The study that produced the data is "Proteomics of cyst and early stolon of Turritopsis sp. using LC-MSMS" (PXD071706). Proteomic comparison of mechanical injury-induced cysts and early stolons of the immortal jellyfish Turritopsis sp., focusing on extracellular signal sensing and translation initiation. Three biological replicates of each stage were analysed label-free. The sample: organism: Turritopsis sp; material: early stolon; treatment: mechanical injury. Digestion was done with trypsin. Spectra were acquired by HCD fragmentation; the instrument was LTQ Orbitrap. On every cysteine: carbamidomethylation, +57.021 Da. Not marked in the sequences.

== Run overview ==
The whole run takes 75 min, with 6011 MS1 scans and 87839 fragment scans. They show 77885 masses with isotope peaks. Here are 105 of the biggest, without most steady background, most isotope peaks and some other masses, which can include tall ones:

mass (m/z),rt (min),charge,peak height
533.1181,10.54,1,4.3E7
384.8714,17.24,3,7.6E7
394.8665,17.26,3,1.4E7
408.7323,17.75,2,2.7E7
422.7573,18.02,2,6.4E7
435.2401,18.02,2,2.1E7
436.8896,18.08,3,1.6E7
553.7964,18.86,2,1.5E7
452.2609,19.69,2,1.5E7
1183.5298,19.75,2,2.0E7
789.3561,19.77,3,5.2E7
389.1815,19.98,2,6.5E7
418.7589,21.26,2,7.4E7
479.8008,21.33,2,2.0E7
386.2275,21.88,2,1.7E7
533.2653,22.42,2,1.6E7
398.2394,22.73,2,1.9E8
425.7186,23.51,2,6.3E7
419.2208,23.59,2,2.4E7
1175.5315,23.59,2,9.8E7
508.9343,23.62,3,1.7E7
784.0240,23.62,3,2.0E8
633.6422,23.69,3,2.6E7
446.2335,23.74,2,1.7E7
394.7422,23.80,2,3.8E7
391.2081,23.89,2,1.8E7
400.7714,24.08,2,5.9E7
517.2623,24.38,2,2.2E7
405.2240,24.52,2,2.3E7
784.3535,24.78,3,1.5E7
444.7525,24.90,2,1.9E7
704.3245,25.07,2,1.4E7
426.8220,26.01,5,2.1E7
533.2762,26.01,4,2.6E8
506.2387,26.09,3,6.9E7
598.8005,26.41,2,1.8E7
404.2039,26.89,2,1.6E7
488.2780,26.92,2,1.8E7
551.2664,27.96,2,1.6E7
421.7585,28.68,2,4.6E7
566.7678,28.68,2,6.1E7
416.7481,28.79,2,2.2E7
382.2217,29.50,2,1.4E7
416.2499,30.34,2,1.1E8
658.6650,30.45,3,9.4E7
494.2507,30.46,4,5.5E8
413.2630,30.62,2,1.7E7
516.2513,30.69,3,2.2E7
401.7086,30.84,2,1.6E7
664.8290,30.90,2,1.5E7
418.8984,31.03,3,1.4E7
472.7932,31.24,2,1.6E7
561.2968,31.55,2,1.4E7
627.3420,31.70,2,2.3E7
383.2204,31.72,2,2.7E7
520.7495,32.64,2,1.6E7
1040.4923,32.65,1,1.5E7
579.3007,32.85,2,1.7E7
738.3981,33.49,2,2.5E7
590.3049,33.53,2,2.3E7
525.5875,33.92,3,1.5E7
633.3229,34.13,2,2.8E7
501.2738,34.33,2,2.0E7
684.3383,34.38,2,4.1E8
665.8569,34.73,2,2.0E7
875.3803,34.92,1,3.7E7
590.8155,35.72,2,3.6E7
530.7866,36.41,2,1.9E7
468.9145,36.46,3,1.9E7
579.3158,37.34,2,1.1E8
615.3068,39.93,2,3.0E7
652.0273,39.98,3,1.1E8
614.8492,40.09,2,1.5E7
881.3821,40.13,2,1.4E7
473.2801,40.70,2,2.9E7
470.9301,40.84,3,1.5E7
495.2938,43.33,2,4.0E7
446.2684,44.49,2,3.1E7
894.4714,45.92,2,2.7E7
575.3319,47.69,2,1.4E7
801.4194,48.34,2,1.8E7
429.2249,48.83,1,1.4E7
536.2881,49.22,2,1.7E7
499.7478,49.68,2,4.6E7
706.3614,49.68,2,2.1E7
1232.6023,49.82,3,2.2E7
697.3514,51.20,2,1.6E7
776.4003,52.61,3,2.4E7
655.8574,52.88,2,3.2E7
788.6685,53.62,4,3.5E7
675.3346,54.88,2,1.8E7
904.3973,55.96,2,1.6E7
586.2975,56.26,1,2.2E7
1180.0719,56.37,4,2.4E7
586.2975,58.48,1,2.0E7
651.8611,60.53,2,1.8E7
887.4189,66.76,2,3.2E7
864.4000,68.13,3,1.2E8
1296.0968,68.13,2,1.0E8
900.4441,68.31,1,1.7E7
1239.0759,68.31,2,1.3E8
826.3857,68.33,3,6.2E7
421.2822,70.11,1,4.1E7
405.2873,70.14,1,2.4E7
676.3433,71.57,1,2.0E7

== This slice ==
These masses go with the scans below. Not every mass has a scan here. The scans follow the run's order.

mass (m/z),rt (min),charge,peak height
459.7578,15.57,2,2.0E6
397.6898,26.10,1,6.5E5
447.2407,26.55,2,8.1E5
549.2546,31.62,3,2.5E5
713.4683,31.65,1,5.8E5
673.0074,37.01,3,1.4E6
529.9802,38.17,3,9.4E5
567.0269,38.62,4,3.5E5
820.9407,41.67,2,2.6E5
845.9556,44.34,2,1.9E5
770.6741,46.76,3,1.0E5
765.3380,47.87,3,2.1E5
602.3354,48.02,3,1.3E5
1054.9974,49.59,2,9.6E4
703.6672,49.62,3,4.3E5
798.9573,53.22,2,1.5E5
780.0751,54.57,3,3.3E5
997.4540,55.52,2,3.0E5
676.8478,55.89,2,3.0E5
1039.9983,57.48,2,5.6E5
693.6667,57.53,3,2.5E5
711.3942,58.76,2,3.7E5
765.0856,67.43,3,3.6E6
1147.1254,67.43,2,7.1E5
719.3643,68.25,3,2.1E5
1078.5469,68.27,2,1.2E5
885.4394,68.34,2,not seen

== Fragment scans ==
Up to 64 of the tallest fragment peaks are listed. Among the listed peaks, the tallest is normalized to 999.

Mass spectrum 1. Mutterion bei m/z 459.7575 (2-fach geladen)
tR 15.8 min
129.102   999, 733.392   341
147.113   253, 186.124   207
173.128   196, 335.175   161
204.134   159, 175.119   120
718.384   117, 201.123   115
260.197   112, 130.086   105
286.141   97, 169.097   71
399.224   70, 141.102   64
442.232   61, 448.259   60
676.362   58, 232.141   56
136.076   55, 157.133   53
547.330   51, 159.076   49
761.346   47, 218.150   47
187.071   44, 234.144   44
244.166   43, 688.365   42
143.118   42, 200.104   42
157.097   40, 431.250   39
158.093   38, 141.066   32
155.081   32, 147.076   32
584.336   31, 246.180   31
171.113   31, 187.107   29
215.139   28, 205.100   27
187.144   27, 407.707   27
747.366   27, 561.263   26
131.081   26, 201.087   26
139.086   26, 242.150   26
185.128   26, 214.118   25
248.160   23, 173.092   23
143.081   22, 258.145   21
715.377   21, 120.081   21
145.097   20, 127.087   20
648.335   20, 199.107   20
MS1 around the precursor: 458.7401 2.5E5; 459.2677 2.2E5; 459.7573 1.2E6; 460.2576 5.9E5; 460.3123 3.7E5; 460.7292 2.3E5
Candidate: GKGEVLMGK
Confidence in the match: 0.99
Annotation: 147.113 y1, 204.134 y2, 335.175 y3, 448.259 y4, 547.330 y5, 676.362 y6, 733.392 y7, 431.250 y8^2, 186.124 b2, 584.336 b6, 715.377 b7, 129.102 y1-H2O, 130.086 y1-NH3, 187.107 y2-NH3, 169.097 b2-NH3, 286.141 int. GEV, 399.224 int. GEVL

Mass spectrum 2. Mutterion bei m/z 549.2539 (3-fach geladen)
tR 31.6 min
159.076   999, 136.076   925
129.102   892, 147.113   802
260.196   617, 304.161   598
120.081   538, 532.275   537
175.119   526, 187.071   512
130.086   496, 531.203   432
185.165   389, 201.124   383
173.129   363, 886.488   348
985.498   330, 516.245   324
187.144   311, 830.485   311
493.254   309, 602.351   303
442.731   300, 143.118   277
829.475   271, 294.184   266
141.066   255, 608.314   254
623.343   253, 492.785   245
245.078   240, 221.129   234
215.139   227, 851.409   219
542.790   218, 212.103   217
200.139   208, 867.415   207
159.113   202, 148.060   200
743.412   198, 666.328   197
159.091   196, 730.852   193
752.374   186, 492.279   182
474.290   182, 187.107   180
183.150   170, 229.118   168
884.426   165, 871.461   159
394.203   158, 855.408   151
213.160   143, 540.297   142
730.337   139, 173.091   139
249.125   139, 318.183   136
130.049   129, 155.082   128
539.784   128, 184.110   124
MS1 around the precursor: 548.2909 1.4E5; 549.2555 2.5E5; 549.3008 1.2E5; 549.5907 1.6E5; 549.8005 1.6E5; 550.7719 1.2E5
Candidate: DAEDMVNQVKPDER
Confidence in the match: 0.99
Annotation: 175.119 y1, 304.161 y2, 516.245 y4, 743.412 y6, 871.461 y7, 985.498 y8, 493.254 y8^2, 542.790 y9^2, 608.314 y10^2, 730.337 y12^2, 187.071 b2, 159.076 a2

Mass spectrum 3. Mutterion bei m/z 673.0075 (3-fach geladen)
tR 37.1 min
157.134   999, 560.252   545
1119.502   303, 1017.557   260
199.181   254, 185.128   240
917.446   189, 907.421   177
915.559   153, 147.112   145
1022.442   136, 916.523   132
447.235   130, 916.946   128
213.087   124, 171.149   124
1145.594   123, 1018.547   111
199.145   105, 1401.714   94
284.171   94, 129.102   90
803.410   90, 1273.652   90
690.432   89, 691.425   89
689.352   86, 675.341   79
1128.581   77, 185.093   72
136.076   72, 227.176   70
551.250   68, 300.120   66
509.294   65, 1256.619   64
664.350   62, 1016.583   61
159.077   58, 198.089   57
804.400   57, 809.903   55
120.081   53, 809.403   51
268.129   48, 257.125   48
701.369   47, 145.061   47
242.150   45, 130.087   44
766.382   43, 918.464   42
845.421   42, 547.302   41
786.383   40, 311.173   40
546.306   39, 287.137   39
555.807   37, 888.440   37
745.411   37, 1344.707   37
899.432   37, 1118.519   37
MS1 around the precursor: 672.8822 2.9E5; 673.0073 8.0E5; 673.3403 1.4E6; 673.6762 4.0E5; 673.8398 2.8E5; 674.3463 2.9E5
Candidate: AIGSASEGAQQTLQEVYHK
Confidence in the match: 0.99
Annotation: 147.112 y1, 284.171 y2, 447.235 y3, 546.306 y4, 675.341 y5, 803.410 y6, 1145.594 y9, 1273.652 y10, 1344.707 y11, 1401.714 y12, 701.369 y12^2, 809.403 y14^2, 888.440 y16^2, 916.946 y17^2, 185.128 b2, 242.150 b3, 129.102 y1-H2O, 130.087 y1-NH3, 786.383 y6-NH3, 1128.581 y9-NH3, 1256.619 y10-NH3, 311.173 b4-H2O, 157.134 a2, 257.125 int. GAQ, 136.076 imm(Y), 809.903 y14^2 iso1, 917.446 y17^2 iso1

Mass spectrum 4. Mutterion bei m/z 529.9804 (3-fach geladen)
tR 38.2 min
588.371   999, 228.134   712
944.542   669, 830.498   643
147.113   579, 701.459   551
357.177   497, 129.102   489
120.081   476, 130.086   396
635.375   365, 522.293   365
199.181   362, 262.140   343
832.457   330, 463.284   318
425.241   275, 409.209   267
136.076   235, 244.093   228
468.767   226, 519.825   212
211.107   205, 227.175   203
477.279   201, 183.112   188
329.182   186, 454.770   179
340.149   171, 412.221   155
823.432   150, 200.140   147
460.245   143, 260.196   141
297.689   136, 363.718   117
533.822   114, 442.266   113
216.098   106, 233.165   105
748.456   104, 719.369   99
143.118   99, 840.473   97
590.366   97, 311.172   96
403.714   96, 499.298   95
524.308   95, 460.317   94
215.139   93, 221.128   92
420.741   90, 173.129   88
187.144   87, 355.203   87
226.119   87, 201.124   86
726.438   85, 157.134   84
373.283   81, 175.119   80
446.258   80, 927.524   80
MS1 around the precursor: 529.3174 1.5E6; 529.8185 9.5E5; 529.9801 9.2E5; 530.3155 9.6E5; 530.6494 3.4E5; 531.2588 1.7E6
Candidate: VRDKLNNLILFDK
Confidence in the match: 0.99
Annotation: 147.113 y1, 262.140 y2, 409.209 y3, 522.293 y4, 635.375 y5, 748.456 y6, 499.298 b4, 363.718 b6^2, 840.473 b7, 420.741 b7^2, 477.279 b8^2, 533.822 b9^2, 590.366 b10^2, 129.102 y1-H2O, 130.086 y1-NH3, 120.081 b2-NH3^2, 297.689 b5-H2O^2, 355.203 b6-NH3^2, 823.432 b7-NH3, 412.221 b7-NH3^2, 468.767 b8-NH3^2, 524.308 precursor-NH3^3

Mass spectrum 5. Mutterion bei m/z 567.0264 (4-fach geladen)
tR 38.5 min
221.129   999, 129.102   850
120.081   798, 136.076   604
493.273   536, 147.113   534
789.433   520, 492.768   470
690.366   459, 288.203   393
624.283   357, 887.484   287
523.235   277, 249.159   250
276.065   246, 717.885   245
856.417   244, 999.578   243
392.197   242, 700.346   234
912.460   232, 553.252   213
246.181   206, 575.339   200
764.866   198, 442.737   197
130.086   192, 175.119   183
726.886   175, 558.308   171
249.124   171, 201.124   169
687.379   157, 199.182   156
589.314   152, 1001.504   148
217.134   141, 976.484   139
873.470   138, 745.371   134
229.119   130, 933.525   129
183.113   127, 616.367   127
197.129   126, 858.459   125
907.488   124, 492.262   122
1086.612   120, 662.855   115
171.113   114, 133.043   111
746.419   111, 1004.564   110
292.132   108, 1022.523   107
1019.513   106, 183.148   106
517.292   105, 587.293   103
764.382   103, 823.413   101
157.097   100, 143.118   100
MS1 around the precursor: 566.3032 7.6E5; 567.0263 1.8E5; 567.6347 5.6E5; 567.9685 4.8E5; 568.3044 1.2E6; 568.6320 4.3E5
Candidate: MGQHVPTLHPTAEELTMGGMK
Confidence in the match: 0.90
Annotation: 147.113 y1, 392.197 y4, 523.235 y5, 624.283 y6, 553.252 b5, 1001.504 b9, 700.346 b13^2, 764.866 b14^2, 129.102 y1-H2O, 130.086 y1-NH3

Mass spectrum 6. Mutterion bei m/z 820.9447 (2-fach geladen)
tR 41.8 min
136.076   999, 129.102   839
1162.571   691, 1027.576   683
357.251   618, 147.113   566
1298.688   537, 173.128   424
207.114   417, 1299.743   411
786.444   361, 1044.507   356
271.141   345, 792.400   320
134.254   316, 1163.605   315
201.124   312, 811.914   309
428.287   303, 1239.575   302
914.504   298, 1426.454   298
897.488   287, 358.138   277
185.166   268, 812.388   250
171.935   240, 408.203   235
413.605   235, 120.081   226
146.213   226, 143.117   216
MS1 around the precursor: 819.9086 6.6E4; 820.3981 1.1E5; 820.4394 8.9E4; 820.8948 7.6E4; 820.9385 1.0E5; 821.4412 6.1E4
Candidate: GVNAGDVIQSGVDAPIK isolated at M+1
Confidence in the match: 0.99
Annotation: 147.113 y1, 357.251 y3, 428.287 y4, 786.444 y8, 914.504 y9, 1027.576 y10, 1298.688 y13, 271.141 b3, 129.102 a2, 811.914 precursor-NH3^2, 358.138 int. NAGD

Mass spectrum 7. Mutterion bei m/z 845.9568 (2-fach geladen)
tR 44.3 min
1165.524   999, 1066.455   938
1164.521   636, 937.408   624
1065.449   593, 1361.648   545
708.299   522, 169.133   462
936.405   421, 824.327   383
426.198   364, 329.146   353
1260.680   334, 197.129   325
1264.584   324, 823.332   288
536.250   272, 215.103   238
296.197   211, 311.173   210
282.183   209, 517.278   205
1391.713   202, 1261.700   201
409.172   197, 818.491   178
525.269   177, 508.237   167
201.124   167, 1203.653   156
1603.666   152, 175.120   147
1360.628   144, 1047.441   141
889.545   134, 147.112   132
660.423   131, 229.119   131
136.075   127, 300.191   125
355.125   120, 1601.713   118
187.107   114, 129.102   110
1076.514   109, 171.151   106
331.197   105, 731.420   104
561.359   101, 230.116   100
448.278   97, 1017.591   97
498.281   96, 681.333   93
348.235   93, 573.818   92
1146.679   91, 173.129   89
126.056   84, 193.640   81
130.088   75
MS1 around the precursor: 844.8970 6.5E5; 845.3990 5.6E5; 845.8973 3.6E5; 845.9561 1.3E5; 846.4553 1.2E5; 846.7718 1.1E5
Candidate: ISVMGGEQAGTVLSTIK
Confidence in the match: 0.99
Annotation: 147.112 y1, 448.278 y4, 561.359 y5, 660.423 y6, 818.491 y8, 889.545 y9, 1017.591 y10, 573.818 y11^2, 1203.653 y12, 1260.680 y13, 1391.713 y14, 201.124 b2, 300.191 b3, 129.102 y1-H2O, 130.088 y1-NH3, 282.183 b3-H2O, 173.129 a2

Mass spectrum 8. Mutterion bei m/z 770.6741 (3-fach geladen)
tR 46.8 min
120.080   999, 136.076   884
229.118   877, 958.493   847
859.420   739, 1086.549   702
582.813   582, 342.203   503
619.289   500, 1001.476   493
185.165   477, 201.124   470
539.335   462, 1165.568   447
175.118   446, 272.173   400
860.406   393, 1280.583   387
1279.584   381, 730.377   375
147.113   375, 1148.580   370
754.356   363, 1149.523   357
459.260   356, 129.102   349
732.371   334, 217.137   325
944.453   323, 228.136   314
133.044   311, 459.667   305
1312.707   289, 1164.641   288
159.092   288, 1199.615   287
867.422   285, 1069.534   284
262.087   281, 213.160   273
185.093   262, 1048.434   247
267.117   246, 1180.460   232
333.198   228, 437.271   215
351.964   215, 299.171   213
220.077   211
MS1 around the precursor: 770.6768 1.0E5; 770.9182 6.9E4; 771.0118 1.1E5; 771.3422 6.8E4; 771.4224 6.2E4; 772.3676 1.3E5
Candidate: M[+15.9949]NGDSPYHIMFGPDICGPGTK
Confidence in the match: 0.90
Annotation: 147.113 y1, 459.260 y5, 619.289 y6, 732.371 y7, 944.453 y9, 1001.476 y10, 1279.584 y12, 262.087 b2, 129.102 y1-H2O, 120.080 imm(F), 133.044 imm(C(cam)), 136.076 imm(Y), 1280.583 y12 iso1

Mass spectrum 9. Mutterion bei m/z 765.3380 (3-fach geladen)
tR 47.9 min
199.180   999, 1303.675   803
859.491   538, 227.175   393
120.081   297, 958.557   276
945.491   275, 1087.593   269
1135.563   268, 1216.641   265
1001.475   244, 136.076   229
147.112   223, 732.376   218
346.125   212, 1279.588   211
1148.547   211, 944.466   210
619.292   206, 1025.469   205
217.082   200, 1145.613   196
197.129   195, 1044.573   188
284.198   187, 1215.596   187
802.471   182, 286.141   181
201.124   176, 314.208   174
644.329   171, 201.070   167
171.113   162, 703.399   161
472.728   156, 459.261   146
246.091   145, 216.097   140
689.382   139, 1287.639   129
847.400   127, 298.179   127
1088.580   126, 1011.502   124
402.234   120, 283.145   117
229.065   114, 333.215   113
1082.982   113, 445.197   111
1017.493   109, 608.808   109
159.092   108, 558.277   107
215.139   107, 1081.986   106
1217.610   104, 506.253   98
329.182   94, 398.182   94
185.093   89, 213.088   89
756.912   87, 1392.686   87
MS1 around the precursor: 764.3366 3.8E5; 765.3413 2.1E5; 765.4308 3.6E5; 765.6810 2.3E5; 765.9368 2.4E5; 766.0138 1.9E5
Compared with scan 8, this peptide measures about 16.01 Da lighter. Recurring here: that scan's y1, y5, y6, y7, y9, y10 and y12.
Candidate: MNGDSPYHIMFGPDICGPGTK
Confidence in the match: 0.99
Annotation: 147.112 y1, 402.234 y4, 459.261 y5, 619.292 y6, 732.376 y7, 847.400 y8, 944.466 y9, 472.728 y9^2, 1001.475 y10, 1148.547 y11, 1279.588 y12, 1392.686 y13, 1081.986 y20^2, 246.091 b2, 229.065 b2-NH3, 398.182 int. PYH, 120.081 imm(F), 136.076 imm(Y)

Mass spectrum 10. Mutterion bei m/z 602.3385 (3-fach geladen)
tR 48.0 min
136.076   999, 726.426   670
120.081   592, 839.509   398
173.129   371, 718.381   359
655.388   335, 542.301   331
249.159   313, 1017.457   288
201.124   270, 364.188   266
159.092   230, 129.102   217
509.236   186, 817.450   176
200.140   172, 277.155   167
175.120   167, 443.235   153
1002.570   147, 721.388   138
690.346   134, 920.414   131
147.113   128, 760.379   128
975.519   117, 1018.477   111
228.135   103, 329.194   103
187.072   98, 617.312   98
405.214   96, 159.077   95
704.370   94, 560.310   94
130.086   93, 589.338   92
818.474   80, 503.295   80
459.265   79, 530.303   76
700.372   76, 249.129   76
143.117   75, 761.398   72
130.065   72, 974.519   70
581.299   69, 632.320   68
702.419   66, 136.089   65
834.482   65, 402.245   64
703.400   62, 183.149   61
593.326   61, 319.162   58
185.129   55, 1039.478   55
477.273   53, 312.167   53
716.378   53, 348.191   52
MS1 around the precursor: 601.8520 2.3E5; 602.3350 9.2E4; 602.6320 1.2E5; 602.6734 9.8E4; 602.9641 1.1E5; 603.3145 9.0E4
Candidate: IYQLAIGGTAVGTGLNTR
Confidence in the match: 0.99
Annotation: 175.120 y1, 503.295 y4, 560.310 y5, 718.381 y7, 817.450 y8, 277.155 b2, 405.214 b3, 589.338 b5, 702.419 b6, 542.301 y5-H2O, 700.372 y7-H2O, 249.159 a2, 228.135 int. IGG, 136.076 imm(Y)

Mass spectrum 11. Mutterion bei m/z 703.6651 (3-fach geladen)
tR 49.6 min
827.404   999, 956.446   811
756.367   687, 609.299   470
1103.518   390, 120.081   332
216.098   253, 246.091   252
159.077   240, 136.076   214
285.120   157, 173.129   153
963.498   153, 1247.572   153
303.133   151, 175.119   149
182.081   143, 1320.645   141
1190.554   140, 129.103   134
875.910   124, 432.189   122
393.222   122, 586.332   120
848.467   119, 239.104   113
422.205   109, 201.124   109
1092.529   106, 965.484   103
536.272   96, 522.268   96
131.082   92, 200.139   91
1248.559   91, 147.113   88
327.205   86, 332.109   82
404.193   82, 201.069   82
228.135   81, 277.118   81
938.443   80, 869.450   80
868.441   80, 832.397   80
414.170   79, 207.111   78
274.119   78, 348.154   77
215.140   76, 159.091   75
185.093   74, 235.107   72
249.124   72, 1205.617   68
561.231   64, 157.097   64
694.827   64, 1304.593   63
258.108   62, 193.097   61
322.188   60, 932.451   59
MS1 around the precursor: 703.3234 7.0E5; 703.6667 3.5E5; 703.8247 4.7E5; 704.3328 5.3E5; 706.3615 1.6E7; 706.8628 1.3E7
Candidate: MNLSDEVDLEDYVARPDK
Confidence in the match: 0.99
Annotation: 147.113 y1, 586.332 y5, 848.467 y7, 963.498 y8, 1092.529 y9, 1205.617 y10, 1320.645 y11, 832.397 y14^2, 932.451 y16^2, 246.091 b2, 561.231 b5, 875.910 b15^2, 129.103 y1-H2O, 136.076 imm(Y)

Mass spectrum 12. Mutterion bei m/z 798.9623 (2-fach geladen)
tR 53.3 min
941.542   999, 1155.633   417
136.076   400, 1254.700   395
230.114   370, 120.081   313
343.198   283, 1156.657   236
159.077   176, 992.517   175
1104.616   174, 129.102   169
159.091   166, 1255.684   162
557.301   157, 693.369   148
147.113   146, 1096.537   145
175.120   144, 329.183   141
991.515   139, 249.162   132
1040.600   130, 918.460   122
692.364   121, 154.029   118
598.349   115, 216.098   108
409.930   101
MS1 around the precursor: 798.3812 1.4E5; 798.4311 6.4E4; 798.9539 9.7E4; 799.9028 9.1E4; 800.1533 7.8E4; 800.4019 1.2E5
Candidate: TGAIVDVPVGTELLGR
Confidence in the match: 0.90
Annotation: 175.120 y1, 941.542 y9, 1040.600 y10, 1155.633 y11, 1254.700 y12, 159.077 b2, 230.114 b3, 343.198 b4, 557.301 b6

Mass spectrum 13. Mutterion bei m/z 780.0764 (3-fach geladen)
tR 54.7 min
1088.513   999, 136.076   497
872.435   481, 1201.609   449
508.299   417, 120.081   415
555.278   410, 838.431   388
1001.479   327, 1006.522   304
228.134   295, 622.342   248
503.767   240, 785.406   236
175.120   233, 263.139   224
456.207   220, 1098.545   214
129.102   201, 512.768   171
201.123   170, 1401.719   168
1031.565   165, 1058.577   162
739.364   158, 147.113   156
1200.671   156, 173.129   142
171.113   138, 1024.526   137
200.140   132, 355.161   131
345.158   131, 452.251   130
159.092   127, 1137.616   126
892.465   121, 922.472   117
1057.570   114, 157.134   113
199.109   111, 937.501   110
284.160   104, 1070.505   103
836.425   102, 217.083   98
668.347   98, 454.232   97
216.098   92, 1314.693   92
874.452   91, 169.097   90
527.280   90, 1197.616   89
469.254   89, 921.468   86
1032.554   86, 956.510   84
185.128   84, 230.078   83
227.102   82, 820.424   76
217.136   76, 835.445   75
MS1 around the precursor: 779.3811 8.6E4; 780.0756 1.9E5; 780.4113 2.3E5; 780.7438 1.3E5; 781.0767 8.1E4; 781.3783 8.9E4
Candidate: no peptide assigned

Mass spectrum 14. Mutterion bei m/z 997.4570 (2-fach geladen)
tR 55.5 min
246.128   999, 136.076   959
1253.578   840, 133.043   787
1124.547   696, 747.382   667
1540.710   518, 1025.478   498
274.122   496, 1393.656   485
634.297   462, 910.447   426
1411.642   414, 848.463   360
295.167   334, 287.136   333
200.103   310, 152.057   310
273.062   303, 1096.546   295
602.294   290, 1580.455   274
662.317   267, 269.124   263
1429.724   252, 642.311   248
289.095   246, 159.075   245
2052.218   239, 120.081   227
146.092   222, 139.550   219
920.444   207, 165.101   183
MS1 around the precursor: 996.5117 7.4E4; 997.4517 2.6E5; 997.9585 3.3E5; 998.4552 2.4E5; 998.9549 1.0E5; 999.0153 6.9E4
Candidate: YGYIHLYDVESAQCIY
Confidence in the match: 0.99
Annotation: 295.167 y2, 634.297 b5, 747.382 b6, 910.447 b7, 1025.478 b8, 1124.547 b9, 1253.578 b10, 1411.642 b12, 1393.656 b12-H2O, 1096.546 a9, 159.075 int. SA, 200.103 int. AQ, 246.128 int. CI-CO, 269.124 int. SAQ-H2O, 274.122 int. CI, 287.136 int. SAQ, 289.095 int. QC, 133.043 imm(C(cam)), 136.076 imm(Y)

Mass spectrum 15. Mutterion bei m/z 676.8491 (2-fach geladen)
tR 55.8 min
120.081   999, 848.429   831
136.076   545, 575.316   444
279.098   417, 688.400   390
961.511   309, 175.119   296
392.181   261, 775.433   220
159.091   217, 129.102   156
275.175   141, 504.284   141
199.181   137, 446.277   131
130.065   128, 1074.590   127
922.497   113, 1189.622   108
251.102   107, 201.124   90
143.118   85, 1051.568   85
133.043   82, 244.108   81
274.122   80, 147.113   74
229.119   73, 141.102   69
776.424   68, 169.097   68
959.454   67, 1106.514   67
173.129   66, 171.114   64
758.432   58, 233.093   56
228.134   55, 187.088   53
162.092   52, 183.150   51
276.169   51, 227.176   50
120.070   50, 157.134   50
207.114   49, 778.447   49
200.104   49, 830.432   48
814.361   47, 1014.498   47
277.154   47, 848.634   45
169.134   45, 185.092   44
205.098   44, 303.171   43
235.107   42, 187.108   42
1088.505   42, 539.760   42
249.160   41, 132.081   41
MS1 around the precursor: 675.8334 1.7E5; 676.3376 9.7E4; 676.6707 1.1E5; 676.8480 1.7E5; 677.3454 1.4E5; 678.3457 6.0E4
Candidate: YDLLCLEGLTR
Confidence in the match: 0.99
Annotation: 175.119 y1, 276.169 y2, 446.277 y4, 575.316 y5, 688.400 y6, 848.429 y7, 961.511 y8, 1074.590 y9, 1189.622 y10, 279.098 b2, 392.181 b3, 251.102 a2, 143.118 int. GL-CO, 171.114 int. GL, 199.181 int. LL-CO, 201.124 int. DL-CO, 227.176 int. LL, 229.119 int. DL, 274.122 int. LC, 133.043 imm(C(cam)), 136.076 imm(Y)

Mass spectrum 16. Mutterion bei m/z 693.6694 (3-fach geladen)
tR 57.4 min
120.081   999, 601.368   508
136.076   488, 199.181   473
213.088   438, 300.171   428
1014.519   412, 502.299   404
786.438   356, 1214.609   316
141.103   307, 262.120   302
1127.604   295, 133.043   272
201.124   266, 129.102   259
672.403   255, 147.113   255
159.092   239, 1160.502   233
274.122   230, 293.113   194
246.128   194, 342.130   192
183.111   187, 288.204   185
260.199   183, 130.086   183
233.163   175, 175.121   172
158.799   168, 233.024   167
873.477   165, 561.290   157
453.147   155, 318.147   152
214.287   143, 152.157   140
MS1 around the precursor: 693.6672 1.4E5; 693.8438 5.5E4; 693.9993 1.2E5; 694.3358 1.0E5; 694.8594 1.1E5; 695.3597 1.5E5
Candidate: IWYECIPDESNAVDVLR
Confidence in the match: 0.99
Annotation: 175.121 y1, 288.204 y2, 502.299 y4, 601.368 y5, 672.403 y6, 786.438 y7, 873.477 y8, 1214.609 y11, 300.171 b2, 342.130 int. PDE, 453.147 int. YEC, 133.043 imm(C(cam)), 136.076 imm(Y), 159.092 imm(W)

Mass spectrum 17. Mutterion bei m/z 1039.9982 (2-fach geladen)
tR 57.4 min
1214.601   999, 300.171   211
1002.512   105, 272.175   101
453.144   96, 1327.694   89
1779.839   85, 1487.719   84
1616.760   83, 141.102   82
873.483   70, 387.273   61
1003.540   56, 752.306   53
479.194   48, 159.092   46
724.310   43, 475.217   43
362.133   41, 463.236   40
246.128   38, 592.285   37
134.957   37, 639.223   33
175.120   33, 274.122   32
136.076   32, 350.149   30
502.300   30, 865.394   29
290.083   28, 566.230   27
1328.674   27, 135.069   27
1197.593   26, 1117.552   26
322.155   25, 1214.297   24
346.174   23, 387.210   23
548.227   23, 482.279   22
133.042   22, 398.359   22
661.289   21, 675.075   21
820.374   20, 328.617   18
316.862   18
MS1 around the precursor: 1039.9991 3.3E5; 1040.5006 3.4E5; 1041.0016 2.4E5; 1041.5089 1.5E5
Same neutral mass as scan 16, in a different charge state and at about the same time. The peaks in common include that scan's b2, y1, y4, y8 and y11.
Candidate: IWYECIPDESNAVDVLR
Confidence in the match: 0.99
Annotation: 175.120 y1, 387.273 y3, 502.300 y4, 873.483 y8, 1002.512 y9, 1117.552 y10, 1214.601 y11, 1327.694 y12, 1487.719 y13, 1616.760 y14, 1779.839 y15, 300.171 b2, 463.236 b3, 592.285 b4, 752.306 b5, 865.394 b6, 1197.593 y11-NH3, 272.175 a2, 724.310 a5, 246.128 int. CI-CO, 274.122 int. CI, 290.083 int. EC, 322.155 int. WY-CO, 350.149 int. WY, 453.144 int. YEC, 479.194 int. WYE, 566.230 int. YECI, 639.223 int. WYEC, 133.042 imm(C(cam)), 136.076 imm(Y), 159.092 imm(W)

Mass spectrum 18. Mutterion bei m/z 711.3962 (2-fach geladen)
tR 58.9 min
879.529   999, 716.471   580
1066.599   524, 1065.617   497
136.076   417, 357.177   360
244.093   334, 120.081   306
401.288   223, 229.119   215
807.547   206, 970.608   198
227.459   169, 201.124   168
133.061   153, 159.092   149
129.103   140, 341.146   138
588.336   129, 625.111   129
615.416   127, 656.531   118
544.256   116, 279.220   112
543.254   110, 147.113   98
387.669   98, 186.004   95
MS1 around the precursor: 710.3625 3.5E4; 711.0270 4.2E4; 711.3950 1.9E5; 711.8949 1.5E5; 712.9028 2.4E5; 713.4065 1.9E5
Candidate: LDQWYTTLLLR
Confidence in the match: 0.99
Annotation: 401.288 y3, 615.416 y5, 716.471 y6, 879.529 y7, 1065.617 y8, 229.119 b2, 357.177 b3, 543.254 b4, 588.336 y9-H2O^2, 201.124 a2, 244.093 int. DQ, 136.076 imm(Y), 159.092 imm(W)

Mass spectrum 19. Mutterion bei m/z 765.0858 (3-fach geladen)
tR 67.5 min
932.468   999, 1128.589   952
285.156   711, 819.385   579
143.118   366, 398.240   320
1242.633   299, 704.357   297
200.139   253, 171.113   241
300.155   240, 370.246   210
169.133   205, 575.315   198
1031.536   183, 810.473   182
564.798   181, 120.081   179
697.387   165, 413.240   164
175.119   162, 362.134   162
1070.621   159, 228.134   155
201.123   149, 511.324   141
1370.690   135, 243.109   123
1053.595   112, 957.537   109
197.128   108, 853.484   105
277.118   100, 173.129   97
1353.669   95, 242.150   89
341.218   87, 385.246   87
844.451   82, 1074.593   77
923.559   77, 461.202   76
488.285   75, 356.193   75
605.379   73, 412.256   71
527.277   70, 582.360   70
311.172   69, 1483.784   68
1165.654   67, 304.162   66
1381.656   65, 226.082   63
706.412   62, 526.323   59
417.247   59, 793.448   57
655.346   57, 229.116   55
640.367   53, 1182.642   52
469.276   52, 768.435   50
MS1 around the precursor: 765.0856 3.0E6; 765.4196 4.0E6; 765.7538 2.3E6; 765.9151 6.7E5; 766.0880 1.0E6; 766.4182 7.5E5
Candidate: LDNALLGLLGQKHRMDTLER
Confidence in the match: 0.90
Annotation: 175.119 y1, 304.162 y2, 417.247 y3, 1370.690 y11, 1483.784 y12, 229.116 b2, 527.277 b5, 640.367 b6, 697.387 b7, 810.473 b8, 923.559 b9, 1353.669 y11-NH3, 793.448 b8-NH3, 201.123 a2

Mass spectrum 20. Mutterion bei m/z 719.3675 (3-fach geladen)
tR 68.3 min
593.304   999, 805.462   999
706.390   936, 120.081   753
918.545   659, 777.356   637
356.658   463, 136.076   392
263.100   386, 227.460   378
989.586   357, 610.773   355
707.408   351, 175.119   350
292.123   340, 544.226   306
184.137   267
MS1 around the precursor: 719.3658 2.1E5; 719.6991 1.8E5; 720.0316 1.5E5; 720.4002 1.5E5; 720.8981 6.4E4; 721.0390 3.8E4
Candidate: QYAPMSVFDQALVIFAAER
Confidence in the match: 0.90
Annotation: 175.119 y1, 593.304 y5, 706.390 y6, 805.462 y7, 918.545 y8, 989.586 y9, 292.123 b2, 777.356 b7, 120.081 imm(F), 136.076 imm(Y)

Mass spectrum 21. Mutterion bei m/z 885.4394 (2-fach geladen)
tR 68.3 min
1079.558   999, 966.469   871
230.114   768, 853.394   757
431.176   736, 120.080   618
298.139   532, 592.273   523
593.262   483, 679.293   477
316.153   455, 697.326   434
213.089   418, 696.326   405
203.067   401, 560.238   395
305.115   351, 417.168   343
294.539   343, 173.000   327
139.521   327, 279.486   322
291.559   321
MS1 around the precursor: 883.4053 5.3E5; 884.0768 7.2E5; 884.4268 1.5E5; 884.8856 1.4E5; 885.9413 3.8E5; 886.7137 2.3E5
Candidate: DSIDFILLNFAEMNK
Confidence in the match: 0.99
Annotation: 592.273 y5, 853.394 y7, 966.469 y8, 1079.558 y9, 203.067 b2, 316.153 b3, 431.176 b4, 298.139 b3-H2O, 560.238 b5-H2O, 120.080 imm(F)

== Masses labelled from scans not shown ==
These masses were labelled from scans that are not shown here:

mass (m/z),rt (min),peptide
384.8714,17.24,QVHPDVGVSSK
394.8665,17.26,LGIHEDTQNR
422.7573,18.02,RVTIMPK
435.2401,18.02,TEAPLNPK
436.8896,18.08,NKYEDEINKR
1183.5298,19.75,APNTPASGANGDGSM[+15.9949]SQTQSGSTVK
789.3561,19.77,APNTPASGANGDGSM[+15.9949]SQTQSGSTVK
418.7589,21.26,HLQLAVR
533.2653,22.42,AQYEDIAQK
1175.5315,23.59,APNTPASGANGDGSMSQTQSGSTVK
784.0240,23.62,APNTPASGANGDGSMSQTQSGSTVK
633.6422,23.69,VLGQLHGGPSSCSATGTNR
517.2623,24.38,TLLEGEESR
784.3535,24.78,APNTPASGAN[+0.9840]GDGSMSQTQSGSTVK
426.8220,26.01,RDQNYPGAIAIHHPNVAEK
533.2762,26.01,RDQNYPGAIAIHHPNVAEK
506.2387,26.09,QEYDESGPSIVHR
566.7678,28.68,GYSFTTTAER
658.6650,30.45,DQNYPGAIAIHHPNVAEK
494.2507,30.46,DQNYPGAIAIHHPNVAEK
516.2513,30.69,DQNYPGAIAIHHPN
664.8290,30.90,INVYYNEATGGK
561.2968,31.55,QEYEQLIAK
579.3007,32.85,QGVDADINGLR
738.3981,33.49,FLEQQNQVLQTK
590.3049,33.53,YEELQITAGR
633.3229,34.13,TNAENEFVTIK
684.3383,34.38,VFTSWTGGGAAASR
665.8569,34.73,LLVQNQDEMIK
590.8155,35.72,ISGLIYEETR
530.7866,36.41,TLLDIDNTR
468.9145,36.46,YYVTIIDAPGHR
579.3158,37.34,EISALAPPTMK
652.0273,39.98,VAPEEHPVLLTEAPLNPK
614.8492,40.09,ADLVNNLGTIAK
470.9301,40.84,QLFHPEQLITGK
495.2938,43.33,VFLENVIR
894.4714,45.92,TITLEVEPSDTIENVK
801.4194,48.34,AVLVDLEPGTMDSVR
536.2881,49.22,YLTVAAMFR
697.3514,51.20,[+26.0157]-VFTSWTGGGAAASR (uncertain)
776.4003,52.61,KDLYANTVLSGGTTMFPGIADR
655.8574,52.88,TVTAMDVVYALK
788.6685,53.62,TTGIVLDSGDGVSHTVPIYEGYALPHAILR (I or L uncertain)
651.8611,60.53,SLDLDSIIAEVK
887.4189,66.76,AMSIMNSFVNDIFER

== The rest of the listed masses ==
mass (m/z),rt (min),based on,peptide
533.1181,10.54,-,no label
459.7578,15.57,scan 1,GKGEVLMGK
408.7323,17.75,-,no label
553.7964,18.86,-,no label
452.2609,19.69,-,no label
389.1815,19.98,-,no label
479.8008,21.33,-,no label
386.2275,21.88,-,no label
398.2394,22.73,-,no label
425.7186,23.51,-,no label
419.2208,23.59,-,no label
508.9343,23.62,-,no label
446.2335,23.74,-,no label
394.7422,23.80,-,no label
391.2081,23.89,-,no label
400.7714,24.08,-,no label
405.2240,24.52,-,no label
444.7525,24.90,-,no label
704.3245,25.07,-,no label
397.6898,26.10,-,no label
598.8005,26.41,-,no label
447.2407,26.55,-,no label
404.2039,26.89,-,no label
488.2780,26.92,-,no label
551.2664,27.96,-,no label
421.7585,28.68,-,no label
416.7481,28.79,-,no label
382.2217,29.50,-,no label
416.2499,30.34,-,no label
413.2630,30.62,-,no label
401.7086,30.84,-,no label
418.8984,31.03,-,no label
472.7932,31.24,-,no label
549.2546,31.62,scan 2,DAEDMVNQVKPDER
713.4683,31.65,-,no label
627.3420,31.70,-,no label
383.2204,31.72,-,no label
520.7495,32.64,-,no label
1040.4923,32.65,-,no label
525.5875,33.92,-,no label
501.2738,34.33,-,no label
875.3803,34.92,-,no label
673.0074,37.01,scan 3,AIGSASEGAQQTLQEVYHK
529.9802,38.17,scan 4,VRDKLNNLILFDK
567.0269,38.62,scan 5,MGQHVPTLHPTAEELTMGGMK
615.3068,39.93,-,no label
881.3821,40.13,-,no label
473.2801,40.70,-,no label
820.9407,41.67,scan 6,GVNAGDVIQSGVDAPIK isolated at M+1
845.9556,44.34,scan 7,ISVMGGEQAGTVLSTIK
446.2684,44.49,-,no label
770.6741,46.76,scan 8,M[+15.9949]NGDSPYHIMFGPDICGPGTK
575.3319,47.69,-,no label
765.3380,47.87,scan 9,MNGDSPYHIMFGPDICGPGTK
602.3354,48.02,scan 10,IYQLAIGGTAVGTGLNTR
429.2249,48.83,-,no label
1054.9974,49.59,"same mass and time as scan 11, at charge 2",MNLSDEVDLEDYVARPDK
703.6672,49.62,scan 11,MNLSDEVDLEDYVARPDK
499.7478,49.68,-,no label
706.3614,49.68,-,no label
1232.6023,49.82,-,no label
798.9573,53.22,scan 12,TGAIVDVPVGTELLGR
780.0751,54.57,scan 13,no label
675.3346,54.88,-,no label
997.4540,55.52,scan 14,YGYIHLYDVESAQCIY
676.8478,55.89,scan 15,YDLLCLEGLTR
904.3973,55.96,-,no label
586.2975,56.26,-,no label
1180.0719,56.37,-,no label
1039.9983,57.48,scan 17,IWYECIPDESNAVDVLR
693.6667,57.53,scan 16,IWYECIPDESNAVDVLR
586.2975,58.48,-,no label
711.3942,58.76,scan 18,LDQWYTTLLLR
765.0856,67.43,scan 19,LDNALLGLLGQKHRMDTLER
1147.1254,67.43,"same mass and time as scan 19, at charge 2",LDNALLGLLGQKHRMDTLER
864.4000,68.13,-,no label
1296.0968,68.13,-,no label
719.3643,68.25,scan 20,QYAPMSVFDQALVIFAAER
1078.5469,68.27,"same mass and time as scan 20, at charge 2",QYAPMSVFDQALVIFAAER
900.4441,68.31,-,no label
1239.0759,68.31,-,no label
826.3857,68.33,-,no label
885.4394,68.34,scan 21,DSIDFILLNFAEMNK
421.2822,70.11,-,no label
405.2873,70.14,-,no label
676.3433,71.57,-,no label